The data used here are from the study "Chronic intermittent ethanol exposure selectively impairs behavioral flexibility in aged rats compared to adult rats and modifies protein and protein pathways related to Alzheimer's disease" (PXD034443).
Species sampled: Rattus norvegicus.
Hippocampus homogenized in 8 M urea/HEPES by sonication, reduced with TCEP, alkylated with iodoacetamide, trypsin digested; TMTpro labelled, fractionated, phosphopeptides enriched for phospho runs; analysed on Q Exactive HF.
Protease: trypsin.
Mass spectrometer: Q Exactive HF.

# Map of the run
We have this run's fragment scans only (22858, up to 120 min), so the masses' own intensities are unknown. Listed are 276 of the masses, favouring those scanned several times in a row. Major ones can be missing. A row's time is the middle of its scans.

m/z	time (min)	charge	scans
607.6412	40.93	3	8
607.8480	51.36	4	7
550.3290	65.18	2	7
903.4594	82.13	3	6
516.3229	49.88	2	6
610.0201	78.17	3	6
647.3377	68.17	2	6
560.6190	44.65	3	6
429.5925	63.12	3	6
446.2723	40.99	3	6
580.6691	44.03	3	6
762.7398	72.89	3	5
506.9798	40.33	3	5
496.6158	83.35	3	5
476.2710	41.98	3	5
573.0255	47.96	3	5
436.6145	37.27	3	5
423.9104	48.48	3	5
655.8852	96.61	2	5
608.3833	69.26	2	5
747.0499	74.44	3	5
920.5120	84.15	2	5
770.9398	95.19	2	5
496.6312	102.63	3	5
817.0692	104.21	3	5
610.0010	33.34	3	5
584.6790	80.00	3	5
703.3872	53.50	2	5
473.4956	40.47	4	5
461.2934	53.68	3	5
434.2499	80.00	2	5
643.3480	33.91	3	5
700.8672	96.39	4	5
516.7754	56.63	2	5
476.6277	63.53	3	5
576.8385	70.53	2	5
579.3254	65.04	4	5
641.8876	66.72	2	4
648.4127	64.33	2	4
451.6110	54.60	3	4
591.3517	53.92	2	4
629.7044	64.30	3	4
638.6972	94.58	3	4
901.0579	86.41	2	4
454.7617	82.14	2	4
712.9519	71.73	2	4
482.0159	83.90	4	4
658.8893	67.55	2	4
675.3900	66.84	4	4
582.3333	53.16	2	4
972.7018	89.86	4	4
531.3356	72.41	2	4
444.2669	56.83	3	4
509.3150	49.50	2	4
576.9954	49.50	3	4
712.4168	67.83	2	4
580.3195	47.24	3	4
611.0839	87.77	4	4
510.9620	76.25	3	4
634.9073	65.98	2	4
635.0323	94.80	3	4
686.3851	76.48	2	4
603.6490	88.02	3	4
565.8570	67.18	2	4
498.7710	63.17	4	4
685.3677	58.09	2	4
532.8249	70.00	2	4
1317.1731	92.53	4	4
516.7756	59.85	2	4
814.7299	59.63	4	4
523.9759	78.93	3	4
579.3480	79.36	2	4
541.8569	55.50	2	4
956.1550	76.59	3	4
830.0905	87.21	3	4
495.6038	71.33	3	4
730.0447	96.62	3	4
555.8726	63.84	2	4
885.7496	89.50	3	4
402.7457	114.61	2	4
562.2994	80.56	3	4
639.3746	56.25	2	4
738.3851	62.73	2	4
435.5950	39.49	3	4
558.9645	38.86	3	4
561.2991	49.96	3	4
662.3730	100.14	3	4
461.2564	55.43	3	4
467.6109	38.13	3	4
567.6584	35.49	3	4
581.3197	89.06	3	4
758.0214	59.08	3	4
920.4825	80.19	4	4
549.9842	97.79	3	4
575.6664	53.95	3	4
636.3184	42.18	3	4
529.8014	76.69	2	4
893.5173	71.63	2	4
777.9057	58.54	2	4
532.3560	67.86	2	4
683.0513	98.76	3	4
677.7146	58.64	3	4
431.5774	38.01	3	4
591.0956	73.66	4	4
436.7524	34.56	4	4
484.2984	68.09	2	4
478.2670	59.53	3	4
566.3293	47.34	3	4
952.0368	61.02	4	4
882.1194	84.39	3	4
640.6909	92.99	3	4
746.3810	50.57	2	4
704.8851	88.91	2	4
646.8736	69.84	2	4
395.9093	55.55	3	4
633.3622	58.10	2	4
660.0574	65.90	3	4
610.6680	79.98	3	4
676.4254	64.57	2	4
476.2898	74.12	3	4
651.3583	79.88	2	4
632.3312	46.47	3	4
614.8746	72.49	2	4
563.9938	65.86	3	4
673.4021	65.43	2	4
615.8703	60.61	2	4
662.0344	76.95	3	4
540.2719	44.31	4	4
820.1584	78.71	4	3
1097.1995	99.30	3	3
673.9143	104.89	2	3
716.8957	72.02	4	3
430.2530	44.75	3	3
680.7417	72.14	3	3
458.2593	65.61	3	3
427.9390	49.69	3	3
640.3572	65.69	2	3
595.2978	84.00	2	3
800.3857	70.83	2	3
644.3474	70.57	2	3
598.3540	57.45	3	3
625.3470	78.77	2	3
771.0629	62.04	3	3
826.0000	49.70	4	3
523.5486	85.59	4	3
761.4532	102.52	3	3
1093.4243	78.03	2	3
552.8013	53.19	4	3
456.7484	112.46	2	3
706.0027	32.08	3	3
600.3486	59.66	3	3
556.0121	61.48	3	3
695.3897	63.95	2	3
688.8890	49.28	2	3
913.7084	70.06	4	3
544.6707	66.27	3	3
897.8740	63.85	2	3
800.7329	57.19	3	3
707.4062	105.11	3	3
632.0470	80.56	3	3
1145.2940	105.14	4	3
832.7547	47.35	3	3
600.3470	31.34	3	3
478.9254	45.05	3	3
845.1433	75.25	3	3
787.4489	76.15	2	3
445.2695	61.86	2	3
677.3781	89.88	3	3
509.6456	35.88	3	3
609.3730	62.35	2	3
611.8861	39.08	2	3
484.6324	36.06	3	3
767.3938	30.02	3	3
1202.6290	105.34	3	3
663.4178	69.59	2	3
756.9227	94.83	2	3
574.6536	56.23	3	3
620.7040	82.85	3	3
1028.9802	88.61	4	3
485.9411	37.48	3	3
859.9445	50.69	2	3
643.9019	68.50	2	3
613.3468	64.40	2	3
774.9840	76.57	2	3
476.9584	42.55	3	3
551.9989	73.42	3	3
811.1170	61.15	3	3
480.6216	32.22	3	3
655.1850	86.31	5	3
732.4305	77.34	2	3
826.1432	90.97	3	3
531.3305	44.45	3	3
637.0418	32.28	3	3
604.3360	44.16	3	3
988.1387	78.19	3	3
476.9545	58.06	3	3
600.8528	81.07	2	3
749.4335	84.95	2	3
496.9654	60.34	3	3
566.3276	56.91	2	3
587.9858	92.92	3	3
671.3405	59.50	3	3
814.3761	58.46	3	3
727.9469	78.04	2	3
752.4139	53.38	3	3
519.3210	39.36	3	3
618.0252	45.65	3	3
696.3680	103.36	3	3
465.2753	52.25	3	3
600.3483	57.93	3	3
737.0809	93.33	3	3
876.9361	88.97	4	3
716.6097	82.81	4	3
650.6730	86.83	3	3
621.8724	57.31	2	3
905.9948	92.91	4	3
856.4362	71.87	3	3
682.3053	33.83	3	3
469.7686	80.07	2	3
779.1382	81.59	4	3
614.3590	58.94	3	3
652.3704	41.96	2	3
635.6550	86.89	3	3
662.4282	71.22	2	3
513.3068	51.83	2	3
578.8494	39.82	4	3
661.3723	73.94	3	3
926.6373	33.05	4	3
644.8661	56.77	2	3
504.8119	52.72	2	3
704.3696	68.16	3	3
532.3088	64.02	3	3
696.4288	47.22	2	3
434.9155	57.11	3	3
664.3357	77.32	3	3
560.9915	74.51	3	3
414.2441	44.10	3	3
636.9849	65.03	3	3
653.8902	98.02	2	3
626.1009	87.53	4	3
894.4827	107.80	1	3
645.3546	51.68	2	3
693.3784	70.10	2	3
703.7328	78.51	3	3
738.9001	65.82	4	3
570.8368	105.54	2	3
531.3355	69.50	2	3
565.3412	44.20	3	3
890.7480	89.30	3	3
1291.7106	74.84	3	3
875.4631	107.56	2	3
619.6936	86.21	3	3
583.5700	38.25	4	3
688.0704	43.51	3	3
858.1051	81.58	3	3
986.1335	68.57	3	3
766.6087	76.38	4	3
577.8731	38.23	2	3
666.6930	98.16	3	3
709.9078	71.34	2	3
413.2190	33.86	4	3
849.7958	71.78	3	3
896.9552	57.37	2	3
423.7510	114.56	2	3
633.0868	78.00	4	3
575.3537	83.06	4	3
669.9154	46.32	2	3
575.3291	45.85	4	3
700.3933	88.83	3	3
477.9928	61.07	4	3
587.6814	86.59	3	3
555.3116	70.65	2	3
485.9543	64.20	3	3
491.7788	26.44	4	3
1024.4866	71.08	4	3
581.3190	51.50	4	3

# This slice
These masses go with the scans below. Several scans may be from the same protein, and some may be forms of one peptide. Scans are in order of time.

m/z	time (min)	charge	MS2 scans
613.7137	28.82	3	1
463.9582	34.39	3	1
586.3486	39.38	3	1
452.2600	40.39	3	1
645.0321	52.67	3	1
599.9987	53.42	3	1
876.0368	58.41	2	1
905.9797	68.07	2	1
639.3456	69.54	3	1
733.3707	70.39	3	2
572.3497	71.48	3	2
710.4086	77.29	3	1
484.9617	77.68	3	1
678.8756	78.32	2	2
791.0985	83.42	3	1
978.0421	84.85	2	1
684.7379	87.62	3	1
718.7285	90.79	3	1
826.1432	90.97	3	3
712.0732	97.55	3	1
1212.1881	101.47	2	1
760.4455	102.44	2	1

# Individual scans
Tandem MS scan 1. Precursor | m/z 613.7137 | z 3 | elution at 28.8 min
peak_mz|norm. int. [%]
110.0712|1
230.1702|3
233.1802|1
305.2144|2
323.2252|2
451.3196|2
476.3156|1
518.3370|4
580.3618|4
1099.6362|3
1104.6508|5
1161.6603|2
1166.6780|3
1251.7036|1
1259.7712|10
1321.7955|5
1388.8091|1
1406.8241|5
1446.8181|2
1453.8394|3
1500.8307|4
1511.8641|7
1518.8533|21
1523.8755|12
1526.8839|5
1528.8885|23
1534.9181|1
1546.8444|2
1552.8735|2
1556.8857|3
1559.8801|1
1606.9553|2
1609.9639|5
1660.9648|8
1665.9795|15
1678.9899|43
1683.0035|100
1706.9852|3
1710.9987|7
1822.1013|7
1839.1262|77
Peptide: [+304.2071]-GRPPK[+304.2071]DEK[+304.2071]
Match confidence: 0.90
Identified fragments: 305.2144 = intact tag, 451.3196 = y1, 518.3370 = b2, 580.3618 = y2, 1259.7712 = b6, 1321.7955 = y6, 1388.8091 = b7, 1839.1262 = p

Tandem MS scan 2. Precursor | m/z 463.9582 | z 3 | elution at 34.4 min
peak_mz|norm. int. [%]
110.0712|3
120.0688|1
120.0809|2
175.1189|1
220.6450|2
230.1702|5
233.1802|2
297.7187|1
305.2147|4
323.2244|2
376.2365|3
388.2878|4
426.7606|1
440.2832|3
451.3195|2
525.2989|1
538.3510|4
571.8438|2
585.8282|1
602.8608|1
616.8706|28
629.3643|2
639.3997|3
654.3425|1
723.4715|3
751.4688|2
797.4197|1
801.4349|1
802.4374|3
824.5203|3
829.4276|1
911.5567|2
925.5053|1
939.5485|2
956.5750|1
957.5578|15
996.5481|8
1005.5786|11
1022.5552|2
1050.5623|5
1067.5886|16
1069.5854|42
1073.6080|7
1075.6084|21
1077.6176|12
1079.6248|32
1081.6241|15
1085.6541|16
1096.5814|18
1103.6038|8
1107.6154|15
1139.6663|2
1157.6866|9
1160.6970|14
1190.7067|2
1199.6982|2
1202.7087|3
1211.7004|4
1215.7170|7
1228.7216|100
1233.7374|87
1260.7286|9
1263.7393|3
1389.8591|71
Peptide: [+304.2071]-ISVFTSK[+304.2071]
Match confidence: 0.90
Identified fragments: 120.0809 = imm F, 305.2147 = intact tag, 451.3195 = y1, 538.3510 = y2, 639.3997 = y3, 723.4715 = a4, 751.4688 = b4, 911.5567 = a6, 939.5485 = b6, 1389.8591 = p

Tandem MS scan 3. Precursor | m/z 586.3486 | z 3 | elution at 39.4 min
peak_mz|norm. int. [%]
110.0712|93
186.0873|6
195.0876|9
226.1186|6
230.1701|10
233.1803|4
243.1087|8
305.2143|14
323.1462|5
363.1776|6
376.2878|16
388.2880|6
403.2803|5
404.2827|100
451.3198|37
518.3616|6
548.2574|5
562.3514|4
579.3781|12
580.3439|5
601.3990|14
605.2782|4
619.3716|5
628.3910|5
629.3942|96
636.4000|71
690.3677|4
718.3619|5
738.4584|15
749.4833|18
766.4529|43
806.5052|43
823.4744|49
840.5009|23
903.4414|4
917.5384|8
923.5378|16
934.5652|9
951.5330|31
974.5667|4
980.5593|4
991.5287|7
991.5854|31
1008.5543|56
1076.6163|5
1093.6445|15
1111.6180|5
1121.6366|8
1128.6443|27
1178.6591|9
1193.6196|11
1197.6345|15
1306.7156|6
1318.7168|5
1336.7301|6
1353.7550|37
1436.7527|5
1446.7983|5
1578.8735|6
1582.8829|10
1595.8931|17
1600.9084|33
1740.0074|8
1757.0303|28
Peptide: [+304.2071]-VPQHGQGLGQK[+304.2071]
Match confidence: 0.99
Identified fragments: 110.0712 = imm H, 186.0873 = internal GQ, 195.0876 = internal HG, 226.1186 = internal PQ, 243.1087 = internal GQG, 305.2143 = intact tag, 323.1462 = internal QHG, 363.1776 = internal PQH, 376.2878 = a1, 404.2827 = b1, 451.3198 = y1, 548.2574 = internal PQHGQ, 562.3514 = y2-NH3, 579.3781 = y2, 580.3439 = p-H2O³⁺, 601.3990 = a3, 605.2782 = internal PQHGQG, 619.3716 = y3-NH3, 629.3942 = b3, 636.4000 = y3, 738.4584 = a4, 749.4833 = y4, 766.4529 = b4, 806.5052 = y5, 823.4744 = b5, 917.5384 = y6-NH3, 923.5378 = a6, 934.5652 = y6, 951.5330 = b6, 974.5667 = y7-NH3, 980.5593 = a7, 991.5287 = b7-NH3, 991.5854 = y7, 1008.5543 = b7, 1093.6445 = a8, 1111.6180 = y8-NH3, 1121.6366 = b8, 1128.6443 = y8, 1178.6591 = b9, 1306.7156 = b10, 1336.7301 = y10-NH3, 1353.7550 = y10, 1757.0303 = p

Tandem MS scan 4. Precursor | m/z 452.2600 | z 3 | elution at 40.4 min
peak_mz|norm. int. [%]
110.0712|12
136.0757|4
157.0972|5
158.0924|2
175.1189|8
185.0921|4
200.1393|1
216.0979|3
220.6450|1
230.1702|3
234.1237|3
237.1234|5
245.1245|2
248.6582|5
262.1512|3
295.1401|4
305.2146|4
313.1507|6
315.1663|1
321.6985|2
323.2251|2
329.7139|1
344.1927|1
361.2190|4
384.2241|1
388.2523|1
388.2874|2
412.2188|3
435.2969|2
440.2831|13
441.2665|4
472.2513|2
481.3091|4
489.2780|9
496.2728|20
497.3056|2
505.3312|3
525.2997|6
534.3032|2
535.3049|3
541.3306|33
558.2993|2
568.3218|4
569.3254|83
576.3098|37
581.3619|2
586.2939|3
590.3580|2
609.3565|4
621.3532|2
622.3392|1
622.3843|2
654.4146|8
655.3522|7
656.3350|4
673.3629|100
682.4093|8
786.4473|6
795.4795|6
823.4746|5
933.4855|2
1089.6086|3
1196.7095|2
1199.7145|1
Peptide: [+304.2071]-TYLPSQVSR
Match confidence: 0.99
Identified fragments: 136.0757 = imm Y, 157.0972 = internal PS-CO, 158.0924 = y1-NH3, 175.1189 = y1, 185.0921 = internal PS, 216.0979 = internal SQ, 245.1245 = y2-NH3, 262.1512 = y2, 295.1401 = internal PSQ-H2O, 305.2146 = intact tag, 313.1507 = internal PSQ, 315.1663 = internal SQV, 344.1927 = y3-NH3, 361.2190 = y3, 412.2188 = internal PSQV, 472.2513 = y4-NH3, 489.2780 = y4, 541.3306 = a2, 558.2993 = y5-H2O, 569.3254 = b2, 576.3098 = y5, 654.4146 = a3, 655.3522 = y6-H2O, 656.3350 = y6-NH3, 673.3629 = y6, 682.4093 = b3, 786.4473 = y7

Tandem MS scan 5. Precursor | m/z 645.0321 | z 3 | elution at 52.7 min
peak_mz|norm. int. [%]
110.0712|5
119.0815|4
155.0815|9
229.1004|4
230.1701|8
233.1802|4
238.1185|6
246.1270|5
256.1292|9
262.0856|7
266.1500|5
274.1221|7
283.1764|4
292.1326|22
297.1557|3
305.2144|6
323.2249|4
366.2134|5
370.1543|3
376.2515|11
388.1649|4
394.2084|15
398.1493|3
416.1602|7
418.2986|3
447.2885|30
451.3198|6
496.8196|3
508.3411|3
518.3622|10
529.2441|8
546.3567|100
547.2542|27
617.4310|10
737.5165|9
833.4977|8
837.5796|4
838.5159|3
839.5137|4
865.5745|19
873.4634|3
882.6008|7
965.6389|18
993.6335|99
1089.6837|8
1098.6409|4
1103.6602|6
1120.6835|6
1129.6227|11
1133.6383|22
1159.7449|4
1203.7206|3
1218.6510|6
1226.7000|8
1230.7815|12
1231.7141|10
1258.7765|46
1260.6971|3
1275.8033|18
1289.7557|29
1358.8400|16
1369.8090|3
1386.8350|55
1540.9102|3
Peptide: [+304.2071]-K[+304.2071]QQPPAQPGTC[+57.0215]I
Match confidence: 0.99
Identified fragments: 238.1185 = internal PGT-H2O, 256.1292 = internal PGT, 266.1500 = internal PPA, 274.1221 = y2-H2O, 292.1326 = y2, 297.1557 = internal PAQ, 305.2144 = intact tag, 394.2084 = internal QPPA, 416.1602 = internal PGTC[+57.0215], 529.2441 = y5-H2O, 547.2542 = y5, 737.5165 = b1, 837.5796 = a2, 865.5745 = b2, 965.6389 = a3, 993.6335 = b3, 1230.7815 = a6, 1258.7765 = b6, 1358.8400 = a7, 1369.8090 = b7-NH3, 1386.8350 = b7, 1540.9102 = b9

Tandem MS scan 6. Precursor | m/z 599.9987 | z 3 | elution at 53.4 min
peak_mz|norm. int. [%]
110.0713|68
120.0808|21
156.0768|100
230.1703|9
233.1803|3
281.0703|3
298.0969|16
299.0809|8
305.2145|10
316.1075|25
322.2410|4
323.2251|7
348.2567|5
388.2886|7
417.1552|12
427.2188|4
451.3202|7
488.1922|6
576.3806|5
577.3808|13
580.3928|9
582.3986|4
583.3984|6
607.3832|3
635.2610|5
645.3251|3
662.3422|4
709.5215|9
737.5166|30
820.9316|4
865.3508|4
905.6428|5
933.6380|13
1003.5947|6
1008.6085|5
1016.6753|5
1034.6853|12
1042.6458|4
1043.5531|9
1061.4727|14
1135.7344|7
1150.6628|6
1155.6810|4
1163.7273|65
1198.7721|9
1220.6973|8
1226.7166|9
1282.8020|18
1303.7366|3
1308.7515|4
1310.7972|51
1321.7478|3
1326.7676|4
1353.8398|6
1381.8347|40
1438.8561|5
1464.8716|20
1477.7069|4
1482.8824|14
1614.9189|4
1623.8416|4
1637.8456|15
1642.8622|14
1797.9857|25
Peptide: [+304.2071]-K[+304.2071]PVTEFATC[+57.0215]H
Match confidence: 0.99
Identified fragments: 110.0713 = imm H, 120.0808 = imm F, 156.0768 = y1, 298.0969 = y2-H2O, 305.2145 = intact tag, 316.1075 = y2, 417.1552 = y3, 427.2188 = internal PVTE, 488.1922 = y4, 635.2610 = y5, 645.3251 = internal PVTEFA, 709.5215 = a1, 737.5166 = b1, 865.3508 = y7, 905.6428 = a3, 933.6380 = b3, 1016.6753 = b4-H2O, 1034.6853 = b4, 1061.4727 = y9, 1135.7344 = a5, 1163.7273 = b5, 1282.8020 = a6, 1310.7972 = b6, 1353.8398 = a7, 1381.8347 = b7, 1464.8716 = b8-H2O, 1482.8824 = b8, 1797.9857 = p

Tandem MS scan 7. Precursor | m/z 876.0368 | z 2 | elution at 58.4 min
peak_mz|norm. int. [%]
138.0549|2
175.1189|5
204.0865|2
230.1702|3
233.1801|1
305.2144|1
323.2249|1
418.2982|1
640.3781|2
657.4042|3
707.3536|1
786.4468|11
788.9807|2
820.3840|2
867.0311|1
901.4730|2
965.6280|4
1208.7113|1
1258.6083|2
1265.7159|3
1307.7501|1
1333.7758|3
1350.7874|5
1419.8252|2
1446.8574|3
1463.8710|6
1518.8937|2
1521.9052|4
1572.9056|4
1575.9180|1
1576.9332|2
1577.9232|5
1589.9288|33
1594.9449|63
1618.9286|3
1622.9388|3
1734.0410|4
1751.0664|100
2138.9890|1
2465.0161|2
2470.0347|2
Peptide: [+304.2071]-LK[+304.2071]DENAALIR
Match confidence: 0.99
Identified fragments: 175.1189 = y1, 305.2144 = intact tag, 418.2982 = b1, 640.3781 = b6²⁺, 657.4042 = y6, 786.4468 = y7, 788.9807 = b9²⁺, 867.0311 = p-H2O²⁺, 901.4730 = y8, 965.6280 = b3, 1208.7113 = b5, 1333.7758 = y9, 1350.7874 = b7, 1463.8710 = b8, 1751.0664 = p

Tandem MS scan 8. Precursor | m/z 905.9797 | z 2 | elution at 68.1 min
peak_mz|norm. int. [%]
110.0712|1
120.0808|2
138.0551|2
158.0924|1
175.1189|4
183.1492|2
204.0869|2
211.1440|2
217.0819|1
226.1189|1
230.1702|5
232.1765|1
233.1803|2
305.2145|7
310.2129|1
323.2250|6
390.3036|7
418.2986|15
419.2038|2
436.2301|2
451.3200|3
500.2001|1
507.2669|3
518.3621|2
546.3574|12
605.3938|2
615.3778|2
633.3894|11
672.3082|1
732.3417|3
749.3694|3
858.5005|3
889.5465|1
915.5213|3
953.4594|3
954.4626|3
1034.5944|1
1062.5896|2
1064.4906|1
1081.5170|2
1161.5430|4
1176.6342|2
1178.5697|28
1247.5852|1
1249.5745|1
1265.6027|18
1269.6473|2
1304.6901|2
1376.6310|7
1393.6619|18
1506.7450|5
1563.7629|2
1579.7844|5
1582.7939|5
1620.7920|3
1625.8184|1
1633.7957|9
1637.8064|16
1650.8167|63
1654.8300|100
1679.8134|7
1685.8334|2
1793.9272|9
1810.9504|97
Peptide: [+304.2071]-LQSPQGFNQAGGFR
Match confidence: 0.99
Identified fragments: 120.0808 = imm F, 158.0924 = y1-NH3, 175.1189 = y1, 305.2145 = intact tag, 390.3036 = a1, 418.2986 = b1, 419.2038 = y4-NH3, 436.2301 = y4, 507.2669 = y5, 518.3621 = a2, 546.3574 = b2, 605.3938 = a3, 615.3778 = b3-H2O, 633.3894 = b3, 672.3082 = internal PQGFNQ, 732.3417 = y7-NH3, 749.3694 = y7, 858.5005 = b5, 915.5213 = b6, 953.4594 = y9, 954.4626 = y9+i, 1034.5944 = a7, 1062.5896 = b7, 1064.4906 = y10-NH3, 1081.5170 = y10, 1161.5430 = y11-NH3, 1176.6342 = b8, 1178.5697 = y11, 1247.5852 = y12-H2O, 1265.6027 = y12, 1304.6901 = b9, 1376.6310 = y13-NH3, 1393.6619 = y13, 1810.9504 = p

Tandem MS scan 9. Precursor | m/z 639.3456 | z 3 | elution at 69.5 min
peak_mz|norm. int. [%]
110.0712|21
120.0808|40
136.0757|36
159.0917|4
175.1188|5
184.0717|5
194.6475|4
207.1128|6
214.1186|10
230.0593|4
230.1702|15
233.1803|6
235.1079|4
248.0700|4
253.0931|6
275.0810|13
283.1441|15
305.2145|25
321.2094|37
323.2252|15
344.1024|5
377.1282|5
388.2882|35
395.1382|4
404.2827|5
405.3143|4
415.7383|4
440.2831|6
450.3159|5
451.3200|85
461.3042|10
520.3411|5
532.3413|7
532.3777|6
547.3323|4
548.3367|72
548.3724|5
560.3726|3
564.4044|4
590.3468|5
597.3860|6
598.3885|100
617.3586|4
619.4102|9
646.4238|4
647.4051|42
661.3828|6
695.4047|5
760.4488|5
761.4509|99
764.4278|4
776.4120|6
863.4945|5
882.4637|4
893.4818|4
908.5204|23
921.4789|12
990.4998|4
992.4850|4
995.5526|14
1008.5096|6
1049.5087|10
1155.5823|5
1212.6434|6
Peptide: DK[+304.2071]VNC[+57.0215]SFYFK[+304.2071]
Match confidence: 0.99
Identified fragments: 120.0808 = imm F, 136.0757 = imm Y, 207.1128 = internal SF-CO, 214.1186 = internal VN, 230.0593 = internal C[+57.0215]S-H2O, 235.1079 = internal SF, 248.0700 = internal C[+57.0215]S, 275.0810 = internal NC[+57.0215], 305.2145 = intact tag, 377.1282 = internal C[+57.0215]SF-H2O, 395.1382 = internal C[+57.0215]SF, 451.3200 = y1, 520.3411 = a2, 532.3777 = internal K[+304.2071]V, 548.3367 = b2, 598.3885 = y2, 619.4102 = a3, 646.4238 = internal K[+304.2071]VN, 647.4051 = b3, 761.4509 = b4, 893.4818 = a5, 908.5204 = y4, 921.4789 = b5, 990.4998 = b6-H2O, 995.5526 = y5, 1008.5096 = b6, 1155.5823 = b7

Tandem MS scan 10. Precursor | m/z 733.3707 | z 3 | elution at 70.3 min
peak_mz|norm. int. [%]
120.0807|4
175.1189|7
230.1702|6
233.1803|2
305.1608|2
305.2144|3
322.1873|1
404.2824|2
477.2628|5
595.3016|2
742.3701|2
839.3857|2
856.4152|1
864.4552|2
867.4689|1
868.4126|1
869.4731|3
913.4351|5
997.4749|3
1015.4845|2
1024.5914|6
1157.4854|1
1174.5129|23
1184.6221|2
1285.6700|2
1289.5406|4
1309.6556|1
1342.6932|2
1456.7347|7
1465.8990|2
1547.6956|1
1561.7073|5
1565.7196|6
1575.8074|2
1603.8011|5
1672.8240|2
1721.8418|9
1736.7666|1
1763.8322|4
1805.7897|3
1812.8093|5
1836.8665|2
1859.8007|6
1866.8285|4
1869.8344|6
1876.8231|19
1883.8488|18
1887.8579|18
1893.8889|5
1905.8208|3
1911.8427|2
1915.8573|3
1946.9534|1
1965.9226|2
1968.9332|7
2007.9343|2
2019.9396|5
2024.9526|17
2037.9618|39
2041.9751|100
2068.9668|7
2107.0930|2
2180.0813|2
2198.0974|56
Peptide: [+304.2071]-GDK[+304.2071]DC[+57.0215]TGNFC[+57.0215]LFR
Match confidence: 0.99
Identified fragments: 120.0807 = imm F, 175.1189 = y1, 305.1608 = y2-NH3, 305.2144 = intact tag, 322.1873 = y2, 477.2628 = b2, 595.3016 = y4, 742.3701 = y5, 839.3857 = y6-NH3, 856.4152 = y6, 913.4351 = y7, 1024.5914 = b4, 1157.4854 = y9-NH3, 1174.5129 = y9, 1184.6221 = b5, 1285.6700 = b6, 1289.5406 = y10, 1342.6932 = b7, 1456.7347 = b8, 1575.8074 = a9, 1603.8011 = b9, 1721.8418 = y11, 1763.8322 = b10, 1836.8665 = y12, 2198.0974 = p

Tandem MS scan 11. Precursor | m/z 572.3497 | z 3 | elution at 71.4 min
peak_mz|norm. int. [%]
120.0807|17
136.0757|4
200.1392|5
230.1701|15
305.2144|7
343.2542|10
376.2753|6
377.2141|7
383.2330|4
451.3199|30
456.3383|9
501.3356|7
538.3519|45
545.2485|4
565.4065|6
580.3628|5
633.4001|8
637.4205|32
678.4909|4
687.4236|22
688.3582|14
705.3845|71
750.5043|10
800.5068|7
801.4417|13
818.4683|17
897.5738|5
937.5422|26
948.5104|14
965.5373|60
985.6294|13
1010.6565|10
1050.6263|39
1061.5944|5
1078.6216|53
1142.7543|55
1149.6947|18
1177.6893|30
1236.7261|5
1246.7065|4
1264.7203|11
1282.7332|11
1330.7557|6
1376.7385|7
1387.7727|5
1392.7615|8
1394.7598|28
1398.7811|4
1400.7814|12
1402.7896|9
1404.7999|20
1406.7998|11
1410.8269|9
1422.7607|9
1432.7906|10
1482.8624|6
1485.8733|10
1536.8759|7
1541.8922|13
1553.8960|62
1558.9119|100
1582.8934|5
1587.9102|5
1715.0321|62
Peptide: [+304.2071]-REDLFIVSK[+304.2071]
Match confidence: 0.40
Lower-ranked matches: [+304.2071]-RQ[+0.9840]DLFIVSK[+304.2071] (confidence 0.30); [+304.2071]-RDELFIVSK[+304.2071] (confidence 0.20)
The evidence is split between these peptides.
Identified fragments for the leading candidate: 120.0807 = imm F, 305.2144 = intact tag, 451.3199 = y1, 538.3519 = y2, 637.4205 = y3, 688.3582 = b3-NH3, 705.3845 = b3, 750.5043 = y4, 801.4417 = b4-NH3, 818.4683 = b4, 897.5738 = y5, 937.5422 = a5, 948.5104 = b5-NH3, 965.5373 = b5, 1010.6565 = y6, 1050.6263 = a6, 1061.5944 = b6-NH3, 1078.6216 = b6, 1149.6947 = a7, 1177.6893 = b7, 1236.7261 = y8-H2O, 1246.7065 = b8-H2O, 1264.7203 = b8, 1715.0321 = p

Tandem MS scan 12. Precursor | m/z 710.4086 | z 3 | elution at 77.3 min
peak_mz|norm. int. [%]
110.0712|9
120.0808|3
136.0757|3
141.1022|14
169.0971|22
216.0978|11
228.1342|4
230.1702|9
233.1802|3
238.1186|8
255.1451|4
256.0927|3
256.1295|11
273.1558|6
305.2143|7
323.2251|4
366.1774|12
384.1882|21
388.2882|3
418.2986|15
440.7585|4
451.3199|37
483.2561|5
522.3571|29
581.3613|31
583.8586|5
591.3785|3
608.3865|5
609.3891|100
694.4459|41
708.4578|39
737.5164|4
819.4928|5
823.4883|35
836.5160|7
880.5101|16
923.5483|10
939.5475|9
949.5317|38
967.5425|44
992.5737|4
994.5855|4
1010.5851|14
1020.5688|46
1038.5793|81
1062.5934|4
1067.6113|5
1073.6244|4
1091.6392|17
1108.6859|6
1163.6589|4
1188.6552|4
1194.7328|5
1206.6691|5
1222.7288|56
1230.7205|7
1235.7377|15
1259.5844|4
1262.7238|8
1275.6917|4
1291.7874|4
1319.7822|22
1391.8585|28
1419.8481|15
Peptide: [+304.2071]-LYLEGSAPASQVSAK[+304.2071]
Match confidence: 0.99
Identified fragments: 136.0757 = imm Y, 141.1022 = internal AP-CO, 169.0971 = internal AP, 216.0978 = internal SQ, 228.1342 = internal QV, 238.1186 = internal SAP-H2O, 256.1295 = internal SAP, 305.2143 = intact tag, 384.1882 = internal PASQ, 418.2986 = b1, 451.3199 = y1, 483.2561 = internal PASQV, 522.3571 = y2, 581.3613 = b2, 591.3785 = y3-H2O, 609.3891 = y3, 694.4459 = b3, 708.4578 = y4, 819.4928 = y5-NH3, 823.4883 = b4, 836.5160 = y5, 880.5101 = b5, 923.5483 = y6, 939.5475 = a6, 949.5317 = b6-H2O, 967.5425 = b6, 994.5855 = y7, 1010.5851 = a7, 1020.5688 = b7-H2O, 1038.5793 = b7, 1073.6244 = y8-H2O, 1091.6392 = y8, 1188.6552 = b9-H2O, 1206.6691 = b9, 1275.6917 = b10-H2O

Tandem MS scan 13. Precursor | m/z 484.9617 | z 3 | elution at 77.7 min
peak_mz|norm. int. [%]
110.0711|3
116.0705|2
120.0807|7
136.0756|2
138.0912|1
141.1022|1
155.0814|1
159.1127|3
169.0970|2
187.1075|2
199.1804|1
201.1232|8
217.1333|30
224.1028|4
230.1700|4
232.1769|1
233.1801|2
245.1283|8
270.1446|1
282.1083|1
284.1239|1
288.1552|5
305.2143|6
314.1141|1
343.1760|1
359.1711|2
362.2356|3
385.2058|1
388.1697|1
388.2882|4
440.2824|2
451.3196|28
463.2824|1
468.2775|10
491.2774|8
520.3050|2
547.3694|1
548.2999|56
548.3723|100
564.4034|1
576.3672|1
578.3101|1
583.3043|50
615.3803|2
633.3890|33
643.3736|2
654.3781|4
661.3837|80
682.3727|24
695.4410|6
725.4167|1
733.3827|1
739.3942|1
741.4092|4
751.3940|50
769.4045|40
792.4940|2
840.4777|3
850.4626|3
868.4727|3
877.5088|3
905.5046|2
Peptide: [+304.2071]-GEGLPFPK[+304.2071]
Match confidence: 0.99
Identified fragments: 120.0807 = imm F, 217.1333 = internal PF-CO, 245.1283 = internal PF, 305.2143 = intact tag, 362.2356 = b1, 451.3196 = y1, 463.2824 = a2, 491.2774 = b2, 520.3050 = a3, 548.2999 = b3, 548.3723 = y2, 633.3890 = a4, 643.3736 = b4-H2O, 661.3837 = b4, 695.4410 = y3, 792.4940 = y4, 877.5088 = a6, 905.5046 = b6

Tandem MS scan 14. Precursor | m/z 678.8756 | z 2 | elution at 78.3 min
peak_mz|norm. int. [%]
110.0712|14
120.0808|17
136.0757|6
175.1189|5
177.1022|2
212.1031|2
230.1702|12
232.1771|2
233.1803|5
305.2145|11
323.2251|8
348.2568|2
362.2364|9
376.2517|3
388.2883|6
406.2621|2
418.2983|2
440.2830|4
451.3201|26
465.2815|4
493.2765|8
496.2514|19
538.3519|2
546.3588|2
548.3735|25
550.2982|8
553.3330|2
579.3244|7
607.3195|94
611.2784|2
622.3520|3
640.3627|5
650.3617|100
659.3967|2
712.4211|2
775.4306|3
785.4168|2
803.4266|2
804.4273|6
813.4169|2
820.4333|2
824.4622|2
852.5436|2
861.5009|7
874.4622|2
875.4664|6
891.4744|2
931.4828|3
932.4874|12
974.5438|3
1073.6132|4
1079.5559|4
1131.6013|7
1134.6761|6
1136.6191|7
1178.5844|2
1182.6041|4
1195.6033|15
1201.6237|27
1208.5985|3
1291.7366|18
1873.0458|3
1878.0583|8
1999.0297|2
Peptide: [+304.2071]-ALGLSN[+0.9840]FSSR
Match confidence: 0.70
Lower-ranked matches: something else (confidence 0.30)
Identified fragments: 120.0808 = imm F, 175.1189 = y1, 305.2145 = intact tag, 348.2568 = a1, 376.2517 = b1, 496.2514 = y4, 546.3588 = b3, 611.2784 = y5, 861.5009 = b6

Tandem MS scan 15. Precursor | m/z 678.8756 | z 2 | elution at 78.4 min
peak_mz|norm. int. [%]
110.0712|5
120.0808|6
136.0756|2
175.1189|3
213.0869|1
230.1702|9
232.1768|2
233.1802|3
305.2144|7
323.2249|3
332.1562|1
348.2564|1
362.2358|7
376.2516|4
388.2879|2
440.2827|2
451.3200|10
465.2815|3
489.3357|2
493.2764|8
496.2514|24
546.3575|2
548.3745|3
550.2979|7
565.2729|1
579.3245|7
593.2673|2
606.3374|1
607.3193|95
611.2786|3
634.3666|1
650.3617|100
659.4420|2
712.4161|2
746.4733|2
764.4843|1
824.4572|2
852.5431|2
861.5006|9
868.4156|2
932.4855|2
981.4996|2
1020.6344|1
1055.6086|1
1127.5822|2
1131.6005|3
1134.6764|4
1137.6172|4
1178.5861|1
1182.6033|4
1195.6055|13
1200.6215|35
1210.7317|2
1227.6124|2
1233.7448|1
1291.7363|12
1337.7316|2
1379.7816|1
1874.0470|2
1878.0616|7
Peptide: [+304.2071]-ALGLSN[+0.9840]FSSR
Match confidence: 0.90
Identified fragments: 120.0808 = imm F, 175.1189 = y1, 305.2144 = intact tag, 332.1562 = y3-NH3, 348.2564 = a1, 376.2516 = b1, 489.3357 = b2, 496.2514 = y4, 546.3575 = b3, 593.2673 = y5-H2O, 611.2786 = y5, 659.4420 = b4, 746.4733 = b5, 861.5006 = b6, 868.4156 = y8, 981.4996 = y9

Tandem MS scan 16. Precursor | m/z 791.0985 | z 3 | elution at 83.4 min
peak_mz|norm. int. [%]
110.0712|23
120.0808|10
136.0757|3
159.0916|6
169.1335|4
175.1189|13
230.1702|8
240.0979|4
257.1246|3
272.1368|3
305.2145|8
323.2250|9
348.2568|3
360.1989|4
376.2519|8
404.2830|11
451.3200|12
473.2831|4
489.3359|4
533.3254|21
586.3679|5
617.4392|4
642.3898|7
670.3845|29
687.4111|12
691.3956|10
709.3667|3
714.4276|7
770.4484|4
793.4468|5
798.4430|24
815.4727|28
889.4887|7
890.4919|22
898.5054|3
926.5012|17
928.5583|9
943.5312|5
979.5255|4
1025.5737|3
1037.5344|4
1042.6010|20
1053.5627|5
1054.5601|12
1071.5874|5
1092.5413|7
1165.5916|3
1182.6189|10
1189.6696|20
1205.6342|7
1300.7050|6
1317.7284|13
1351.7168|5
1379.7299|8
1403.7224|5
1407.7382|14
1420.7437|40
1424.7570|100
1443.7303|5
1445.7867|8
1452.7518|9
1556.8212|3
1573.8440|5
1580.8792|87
Peptide: [+304.2071]-VEHQQQQFNITQLLNAR
Match confidence: 0.99
Identified fragments: 110.0712 = imm H, 120.0808 = imm F, 175.1189 = y1, 257.1246 = internal QQ, 305.2145 = intact tag, 360.1989 = y3, 404.2830 = b1, 473.2831 = y4, 533.3254 = b2, 586.3679 = y5, 642.3898 = a3, 670.3845 = b3, 714.4276 = y6, 770.4484 = a4, 798.4430 = b4, 815.4727 = y7, 898.5054 = a5, 926.5012 = b5, 928.5583 = y8, 1025.5737 = y9-NH3, 1037.5344 = b6-NH3, 1042.6010 = y9, 1054.5601 = b6, 1165.5916 = b7-NH3, 1182.6189 = b7, 1189.6696 = y10, 1300.7050 = y11-NH3, 1317.7284 = y11, 1443.7303 = b9, 1445.7867 = y12, 1556.8212 = b10, 1573.8440 = y13

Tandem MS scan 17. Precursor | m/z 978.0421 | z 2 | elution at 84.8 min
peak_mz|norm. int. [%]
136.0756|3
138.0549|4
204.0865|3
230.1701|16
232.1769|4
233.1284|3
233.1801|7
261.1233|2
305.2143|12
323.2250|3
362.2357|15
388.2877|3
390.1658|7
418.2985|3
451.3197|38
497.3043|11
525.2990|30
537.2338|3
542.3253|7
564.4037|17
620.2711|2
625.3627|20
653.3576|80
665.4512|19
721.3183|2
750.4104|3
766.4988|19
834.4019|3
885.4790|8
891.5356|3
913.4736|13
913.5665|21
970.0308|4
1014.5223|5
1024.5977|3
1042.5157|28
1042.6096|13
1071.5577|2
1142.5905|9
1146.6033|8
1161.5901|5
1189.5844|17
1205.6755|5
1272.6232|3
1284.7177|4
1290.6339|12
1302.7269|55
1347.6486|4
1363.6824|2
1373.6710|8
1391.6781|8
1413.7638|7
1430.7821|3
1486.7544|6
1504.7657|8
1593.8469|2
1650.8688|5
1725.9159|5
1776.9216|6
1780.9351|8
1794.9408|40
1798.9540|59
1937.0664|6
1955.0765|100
Peptide: [+304.2071]-GYQPYEFTTLK[+304.2071]
Match confidence: 0.99
Identified fragments: 136.0756 = imm Y, 233.1284 = internal PY-CO, 261.1233 = internal PY, 305.2143 = intact tag, 362.2357 = b1, 390.1658 = internal PYE, 451.3197 = y1, 497.3043 = a2, 525.2990 = b2, 537.2338 = internal PYEF, 564.4037 = y2, 625.3627 = a3, 653.3576 = b3, 665.4512 = y3, 750.4104 = b4, 766.4988 = y4, 885.4790 = a5, 913.4736 = b5, 913.5665 = y5, 1014.5223 = a6, 1024.5977 = y6-H2O, 1042.5157 = b6, 1042.6096 = y6, 1161.5901 = a7, 1189.5844 = b7, 1205.6755 = y7, 1272.6232 = b8-H2O, 1284.7177 = y8-H2O, 1290.6339 = b8, 1302.7269 = y8, 1363.6824 = a9, 1373.6710 = b9-H2O, 1391.6781 = b9, 1413.7638 = y9-NH3, 1430.7821 = y9, 1486.7544 = b10-H2O, 1504.7657 = b10, 1593.8469 = y10, 1955.0765 = p

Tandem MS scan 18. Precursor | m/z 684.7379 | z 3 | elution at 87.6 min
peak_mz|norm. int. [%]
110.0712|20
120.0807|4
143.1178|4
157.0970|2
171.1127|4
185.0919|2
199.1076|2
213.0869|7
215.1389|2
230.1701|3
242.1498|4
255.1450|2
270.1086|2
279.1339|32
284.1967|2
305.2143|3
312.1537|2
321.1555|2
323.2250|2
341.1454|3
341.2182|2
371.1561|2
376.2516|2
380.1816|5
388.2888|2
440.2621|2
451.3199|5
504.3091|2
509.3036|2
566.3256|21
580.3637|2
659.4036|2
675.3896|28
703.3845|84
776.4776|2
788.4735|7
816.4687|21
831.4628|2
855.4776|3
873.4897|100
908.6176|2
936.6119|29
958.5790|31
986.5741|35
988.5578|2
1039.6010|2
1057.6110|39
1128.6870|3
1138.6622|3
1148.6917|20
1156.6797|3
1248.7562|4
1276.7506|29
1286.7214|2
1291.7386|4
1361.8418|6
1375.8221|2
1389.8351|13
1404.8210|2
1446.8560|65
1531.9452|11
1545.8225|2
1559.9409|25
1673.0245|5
Peptide: [+304.2071]-AGAK[+304.2071]PDQIGIITPY
Match confidence: 0.99
Identified fragments: 279.1339 = y2, 284.1967 = internal IGI, 305.2143 = intact tag, 341.1454 = internal PDQ, 376.2516 = b1, 380.1816 = y3, 504.3091 = b3, 908.6176 = a4, 936.6119 = b4, 1148.6917 = b6, 1248.7562 = a7, 1276.7506 = b7, 1361.8418 = a8, 1389.8351 = b8, 1446.8560 = b9, 1531.9452 = a10, 1559.9409 = b10, 1673.0245 = b11

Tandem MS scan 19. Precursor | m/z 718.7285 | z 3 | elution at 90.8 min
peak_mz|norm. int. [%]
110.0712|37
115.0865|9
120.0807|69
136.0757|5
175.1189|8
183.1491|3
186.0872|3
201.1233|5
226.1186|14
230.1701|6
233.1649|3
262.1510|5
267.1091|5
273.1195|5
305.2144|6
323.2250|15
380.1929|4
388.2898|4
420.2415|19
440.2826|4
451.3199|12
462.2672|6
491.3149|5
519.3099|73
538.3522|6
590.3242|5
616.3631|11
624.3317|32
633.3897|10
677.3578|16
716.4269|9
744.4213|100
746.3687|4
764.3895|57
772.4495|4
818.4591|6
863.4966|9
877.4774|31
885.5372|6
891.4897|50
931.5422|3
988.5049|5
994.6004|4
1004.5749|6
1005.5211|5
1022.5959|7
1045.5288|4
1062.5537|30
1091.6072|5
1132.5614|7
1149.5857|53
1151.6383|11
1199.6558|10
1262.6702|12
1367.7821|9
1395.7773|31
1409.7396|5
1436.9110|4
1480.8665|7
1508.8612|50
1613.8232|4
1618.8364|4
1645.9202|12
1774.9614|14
Peptide: [+304.2071]-DVPQFLSGQLSSQSLSR selected as M+1
Match confidence: 0.90
Identified fragments: 120.0807 = imm F, 175.1189 = y1, 186.0872 = internal GQ, 201.1233 = internal LS, 226.1186 = internal PQ, 262.1510 = y2, 273.1195 = internal SGQ, 305.2144 = intact tag, 420.2415 = b1, 462.2672 = y4, 491.3149 = a2, 519.3099 = b2, 590.3242 = y5, 616.3631 = b3, 677.3578 = y6, 716.4269 = a4, 744.4213 = b4, 764.3895 = y7, 863.4966 = a5, 877.4774 = y8, 891.4897 = b5, 988.5049 = y9-NH3, 1004.5749 = b6, 1045.5288 = y10-NH3, 1062.5537 = y10, 1091.6072 = b7, 1132.5614 = y11-NH3, 1149.5857 = y11, 1262.6702 = y12, 1409.7396 = y13

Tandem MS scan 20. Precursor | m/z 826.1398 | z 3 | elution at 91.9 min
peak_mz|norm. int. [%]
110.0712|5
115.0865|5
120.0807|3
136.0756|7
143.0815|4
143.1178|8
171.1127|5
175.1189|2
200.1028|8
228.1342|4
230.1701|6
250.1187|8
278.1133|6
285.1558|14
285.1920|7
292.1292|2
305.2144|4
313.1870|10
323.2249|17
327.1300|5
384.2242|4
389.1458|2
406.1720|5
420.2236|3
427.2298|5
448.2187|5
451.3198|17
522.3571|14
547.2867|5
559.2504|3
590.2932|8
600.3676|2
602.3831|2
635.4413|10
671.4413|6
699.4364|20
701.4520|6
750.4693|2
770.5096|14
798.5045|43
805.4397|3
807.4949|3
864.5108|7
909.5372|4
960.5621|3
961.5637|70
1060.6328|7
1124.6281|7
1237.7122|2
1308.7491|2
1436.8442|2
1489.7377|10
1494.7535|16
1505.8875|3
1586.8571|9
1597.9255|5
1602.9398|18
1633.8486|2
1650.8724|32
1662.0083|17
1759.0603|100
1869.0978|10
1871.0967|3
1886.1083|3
Peptide: unassigned

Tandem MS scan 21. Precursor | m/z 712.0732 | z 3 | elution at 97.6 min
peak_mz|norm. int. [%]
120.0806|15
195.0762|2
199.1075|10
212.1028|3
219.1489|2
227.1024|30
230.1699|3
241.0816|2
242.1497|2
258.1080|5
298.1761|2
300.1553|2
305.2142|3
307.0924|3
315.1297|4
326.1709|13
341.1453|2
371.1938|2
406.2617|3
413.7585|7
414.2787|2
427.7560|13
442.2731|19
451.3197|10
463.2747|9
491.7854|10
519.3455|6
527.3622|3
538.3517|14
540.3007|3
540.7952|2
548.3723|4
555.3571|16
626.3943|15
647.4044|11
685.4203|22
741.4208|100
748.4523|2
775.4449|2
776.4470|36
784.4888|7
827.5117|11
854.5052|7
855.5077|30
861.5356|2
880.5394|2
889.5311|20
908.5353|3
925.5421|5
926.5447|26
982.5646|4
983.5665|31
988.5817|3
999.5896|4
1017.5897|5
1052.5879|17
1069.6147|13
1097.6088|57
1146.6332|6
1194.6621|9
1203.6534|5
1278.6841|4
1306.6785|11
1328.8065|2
Peptide: [+304.2071]-TLQEIQEGFVFSK[+304.2071]
Match confidence: 0.99
Identified fragments: 120.0806 = imm F, 305.2142 = intact tag, 315.1297 = internal QEG, 371.1938 = internal LQE, 406.2617 = b1, 451.3197 = y1, 519.3455 = b2, 538.3517 = y2, 647.4044 = b3, 685.4203 = y3, 748.4523 = a4, 776.4470 = b4, 784.4888 = y4, 861.5356 = a5, 889.5311 = b5, 988.5817 = y6, 1017.5897 = b6, 1146.6332 = b7, 1203.6534 = b8

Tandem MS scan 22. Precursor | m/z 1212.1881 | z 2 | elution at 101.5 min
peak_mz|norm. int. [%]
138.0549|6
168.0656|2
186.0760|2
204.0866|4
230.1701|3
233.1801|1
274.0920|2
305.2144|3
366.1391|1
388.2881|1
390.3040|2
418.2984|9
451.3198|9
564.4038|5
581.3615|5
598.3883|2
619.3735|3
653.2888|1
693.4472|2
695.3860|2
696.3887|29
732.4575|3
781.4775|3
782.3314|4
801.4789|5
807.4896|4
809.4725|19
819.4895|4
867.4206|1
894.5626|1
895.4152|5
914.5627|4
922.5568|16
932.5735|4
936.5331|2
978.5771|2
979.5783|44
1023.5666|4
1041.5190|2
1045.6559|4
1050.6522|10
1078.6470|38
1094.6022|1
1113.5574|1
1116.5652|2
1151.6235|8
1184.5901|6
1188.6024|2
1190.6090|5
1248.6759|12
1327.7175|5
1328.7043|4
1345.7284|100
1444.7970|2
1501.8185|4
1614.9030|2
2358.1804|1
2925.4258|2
Peptide: [+304.2071]-LYDILGVPPGASENELK[+304.2071]
Match confidence: 0.99
Identified fragments: 305.2144 = intact tag, 390.3040 = a1, 418.2984 = b1, 451.3198 = y1, 564.4038 = y2, 581.3615 = b2, 693.4472 = y3, 696.3887 = b3, 781.4775 = a4, 807.4896 = y4, 809.4725 = b4, 894.5626 = a5, 922.5568 = b5, 936.5331 = y5, 979.5783 = b6, 1023.5666 = y6, 1050.6522 = a7, 1078.6470 = b7, 1094.6022 = y7, 1151.6235 = y8, 1248.6759 = y9, 1327.7175 = y10-H2O, 1328.7043 = y10-NH3, 1345.7284 = y10, 1444.7970 = y11, 1501.8185 = y12, 1614.9030 = y13

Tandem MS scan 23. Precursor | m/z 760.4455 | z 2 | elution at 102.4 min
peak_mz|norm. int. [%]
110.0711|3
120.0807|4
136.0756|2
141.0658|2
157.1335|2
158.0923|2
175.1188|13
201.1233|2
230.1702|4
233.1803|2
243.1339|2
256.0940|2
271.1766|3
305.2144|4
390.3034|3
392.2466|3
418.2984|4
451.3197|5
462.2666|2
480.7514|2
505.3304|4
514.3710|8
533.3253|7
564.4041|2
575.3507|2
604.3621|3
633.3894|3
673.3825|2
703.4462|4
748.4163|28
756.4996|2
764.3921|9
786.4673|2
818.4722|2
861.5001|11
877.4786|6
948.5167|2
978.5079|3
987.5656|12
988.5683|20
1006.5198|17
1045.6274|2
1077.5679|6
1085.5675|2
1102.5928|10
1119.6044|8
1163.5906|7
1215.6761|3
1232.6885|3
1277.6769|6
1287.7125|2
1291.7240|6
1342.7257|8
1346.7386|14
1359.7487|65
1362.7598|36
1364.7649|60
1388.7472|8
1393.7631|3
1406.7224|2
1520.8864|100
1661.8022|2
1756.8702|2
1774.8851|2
Peptide: [+304.2071]-LDAC[+57.0215]LELLIR
Match confidence: 0.99
Identified fragments: 158.0923 = y1-NH3, 175.1188 = y1, 271.1766 = y2-NH3, 305.2144 = intact tag, 390.3034 = a1, 418.2984 = b1, 505.3304 = a2, 514.3710 = y4, 533.3253 = b2, 604.3621 = b3, 756.4996 = y6, 764.3921 = b4, 877.4786 = b5, 987.5656 = y8, 1006.5198 = b6, 1085.5675 = y9-NH3, 1102.5928 = y9, 1119.6044 = b7, 1232.6885 = b8

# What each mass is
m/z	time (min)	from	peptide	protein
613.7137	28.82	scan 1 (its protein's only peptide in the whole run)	[+304.2071]-GRPPK[+304.2071]DEK[+304.2071]	Glyr1 (rests on one peptide)
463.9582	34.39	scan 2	[+304.2071]-ISVFTSK[+304.2071]	Rims2
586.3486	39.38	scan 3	[+304.2071]-VPQHGQGLGQK[+304.2071]	Plxnb1
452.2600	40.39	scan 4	[+304.2071]-TYLPSQVSR	Copb2
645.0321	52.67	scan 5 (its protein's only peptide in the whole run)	[+304.2071]-K[+304.2071]QQPPAQPGTC[+57.0215]I	Atrn (rests on one peptide)
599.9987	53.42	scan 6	[+304.2071]-K[+304.2071]PVTEFATC[+57.0215]H	Tf
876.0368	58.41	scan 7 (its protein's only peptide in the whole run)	[+304.2071]-LK[+304.2071]DENAALIR	Ppp1r12c (rests on one peptide)
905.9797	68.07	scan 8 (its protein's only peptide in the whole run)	[+304.2071]-LQSPQGFNQAGGFR	Slc25a26 (rests on one peptide)
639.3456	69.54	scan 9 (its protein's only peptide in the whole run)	DK[+304.2071]VNC[+57.0215]SFYFK[+304.2071]	U2af1l4 (rests on one peptide)
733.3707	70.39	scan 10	[+304.2071]-GDK[+304.2071]DC[+57.0215]TGNFC[+57.0215]LFR	Tf
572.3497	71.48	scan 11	[+304.2071]-REDLFIVSK[+304.2071] (only a guess)	-
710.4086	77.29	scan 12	[+304.2071]-LYLEGSAPASQVSAK[+304.2071]	Lyst
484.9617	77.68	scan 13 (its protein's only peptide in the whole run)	[+304.2071]-GEGLPFPK[+304.2071]	Dnajb5 (rests on one peptide)
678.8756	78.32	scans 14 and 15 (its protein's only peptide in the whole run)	[+304.2071]-ALGLSN[+0.9840]FSSR	Akr1a1 (rests on one peptide)
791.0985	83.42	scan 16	[+304.2071]-VEHQQQQFNITQLLNAR	Lyst
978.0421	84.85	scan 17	[+304.2071]-GYQPYEFTTLK[+304.2071]	Ica1
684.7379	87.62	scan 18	[+304.2071]-AGAK[+304.2071]PDQIGIITPY	Upf1
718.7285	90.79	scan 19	[+304.2071]-DVPQFLSGQLSSQSLSR selected as M+1	Rims2
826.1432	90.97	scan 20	unknown	-
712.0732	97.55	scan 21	[+304.2071]-TLQEIQEGFVFSK[+304.2071]	Lyst
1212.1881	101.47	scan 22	[+304.2071]-LYDILGVPPGASENELK[+304.2071]	Dnaja2
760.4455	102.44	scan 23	[+304.2071]-LDAC[+57.0215]LELLIR	Copb2

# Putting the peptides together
- Scans 2 and 19: 2 peptides of Regulating synaptic membrane exocytosis protein 2 (Rims2, Q9JIS1). These scans cover residues 722-738 and 1236-1242 of its 1555 residues.
- Scans 4 and 23: 2 peptides of Coatomer subunit beta' (Copb2, O35142). These scans cover residues 738-747 and 760-768 of its 905 residues.
- Scans 6 and 10: 2 peptides of Serotransferrin (Tf, P12346). These scans cover residues 588-597 and 630-642 of its 698 residues.
- Scans 12, 16 and 21: 3 peptides of Lysosomal-trafficking regulator (Lyst, A0A8I6B436). These scans cover residues 122-136, 381-393 and 1936-1952 of its 3840 residues.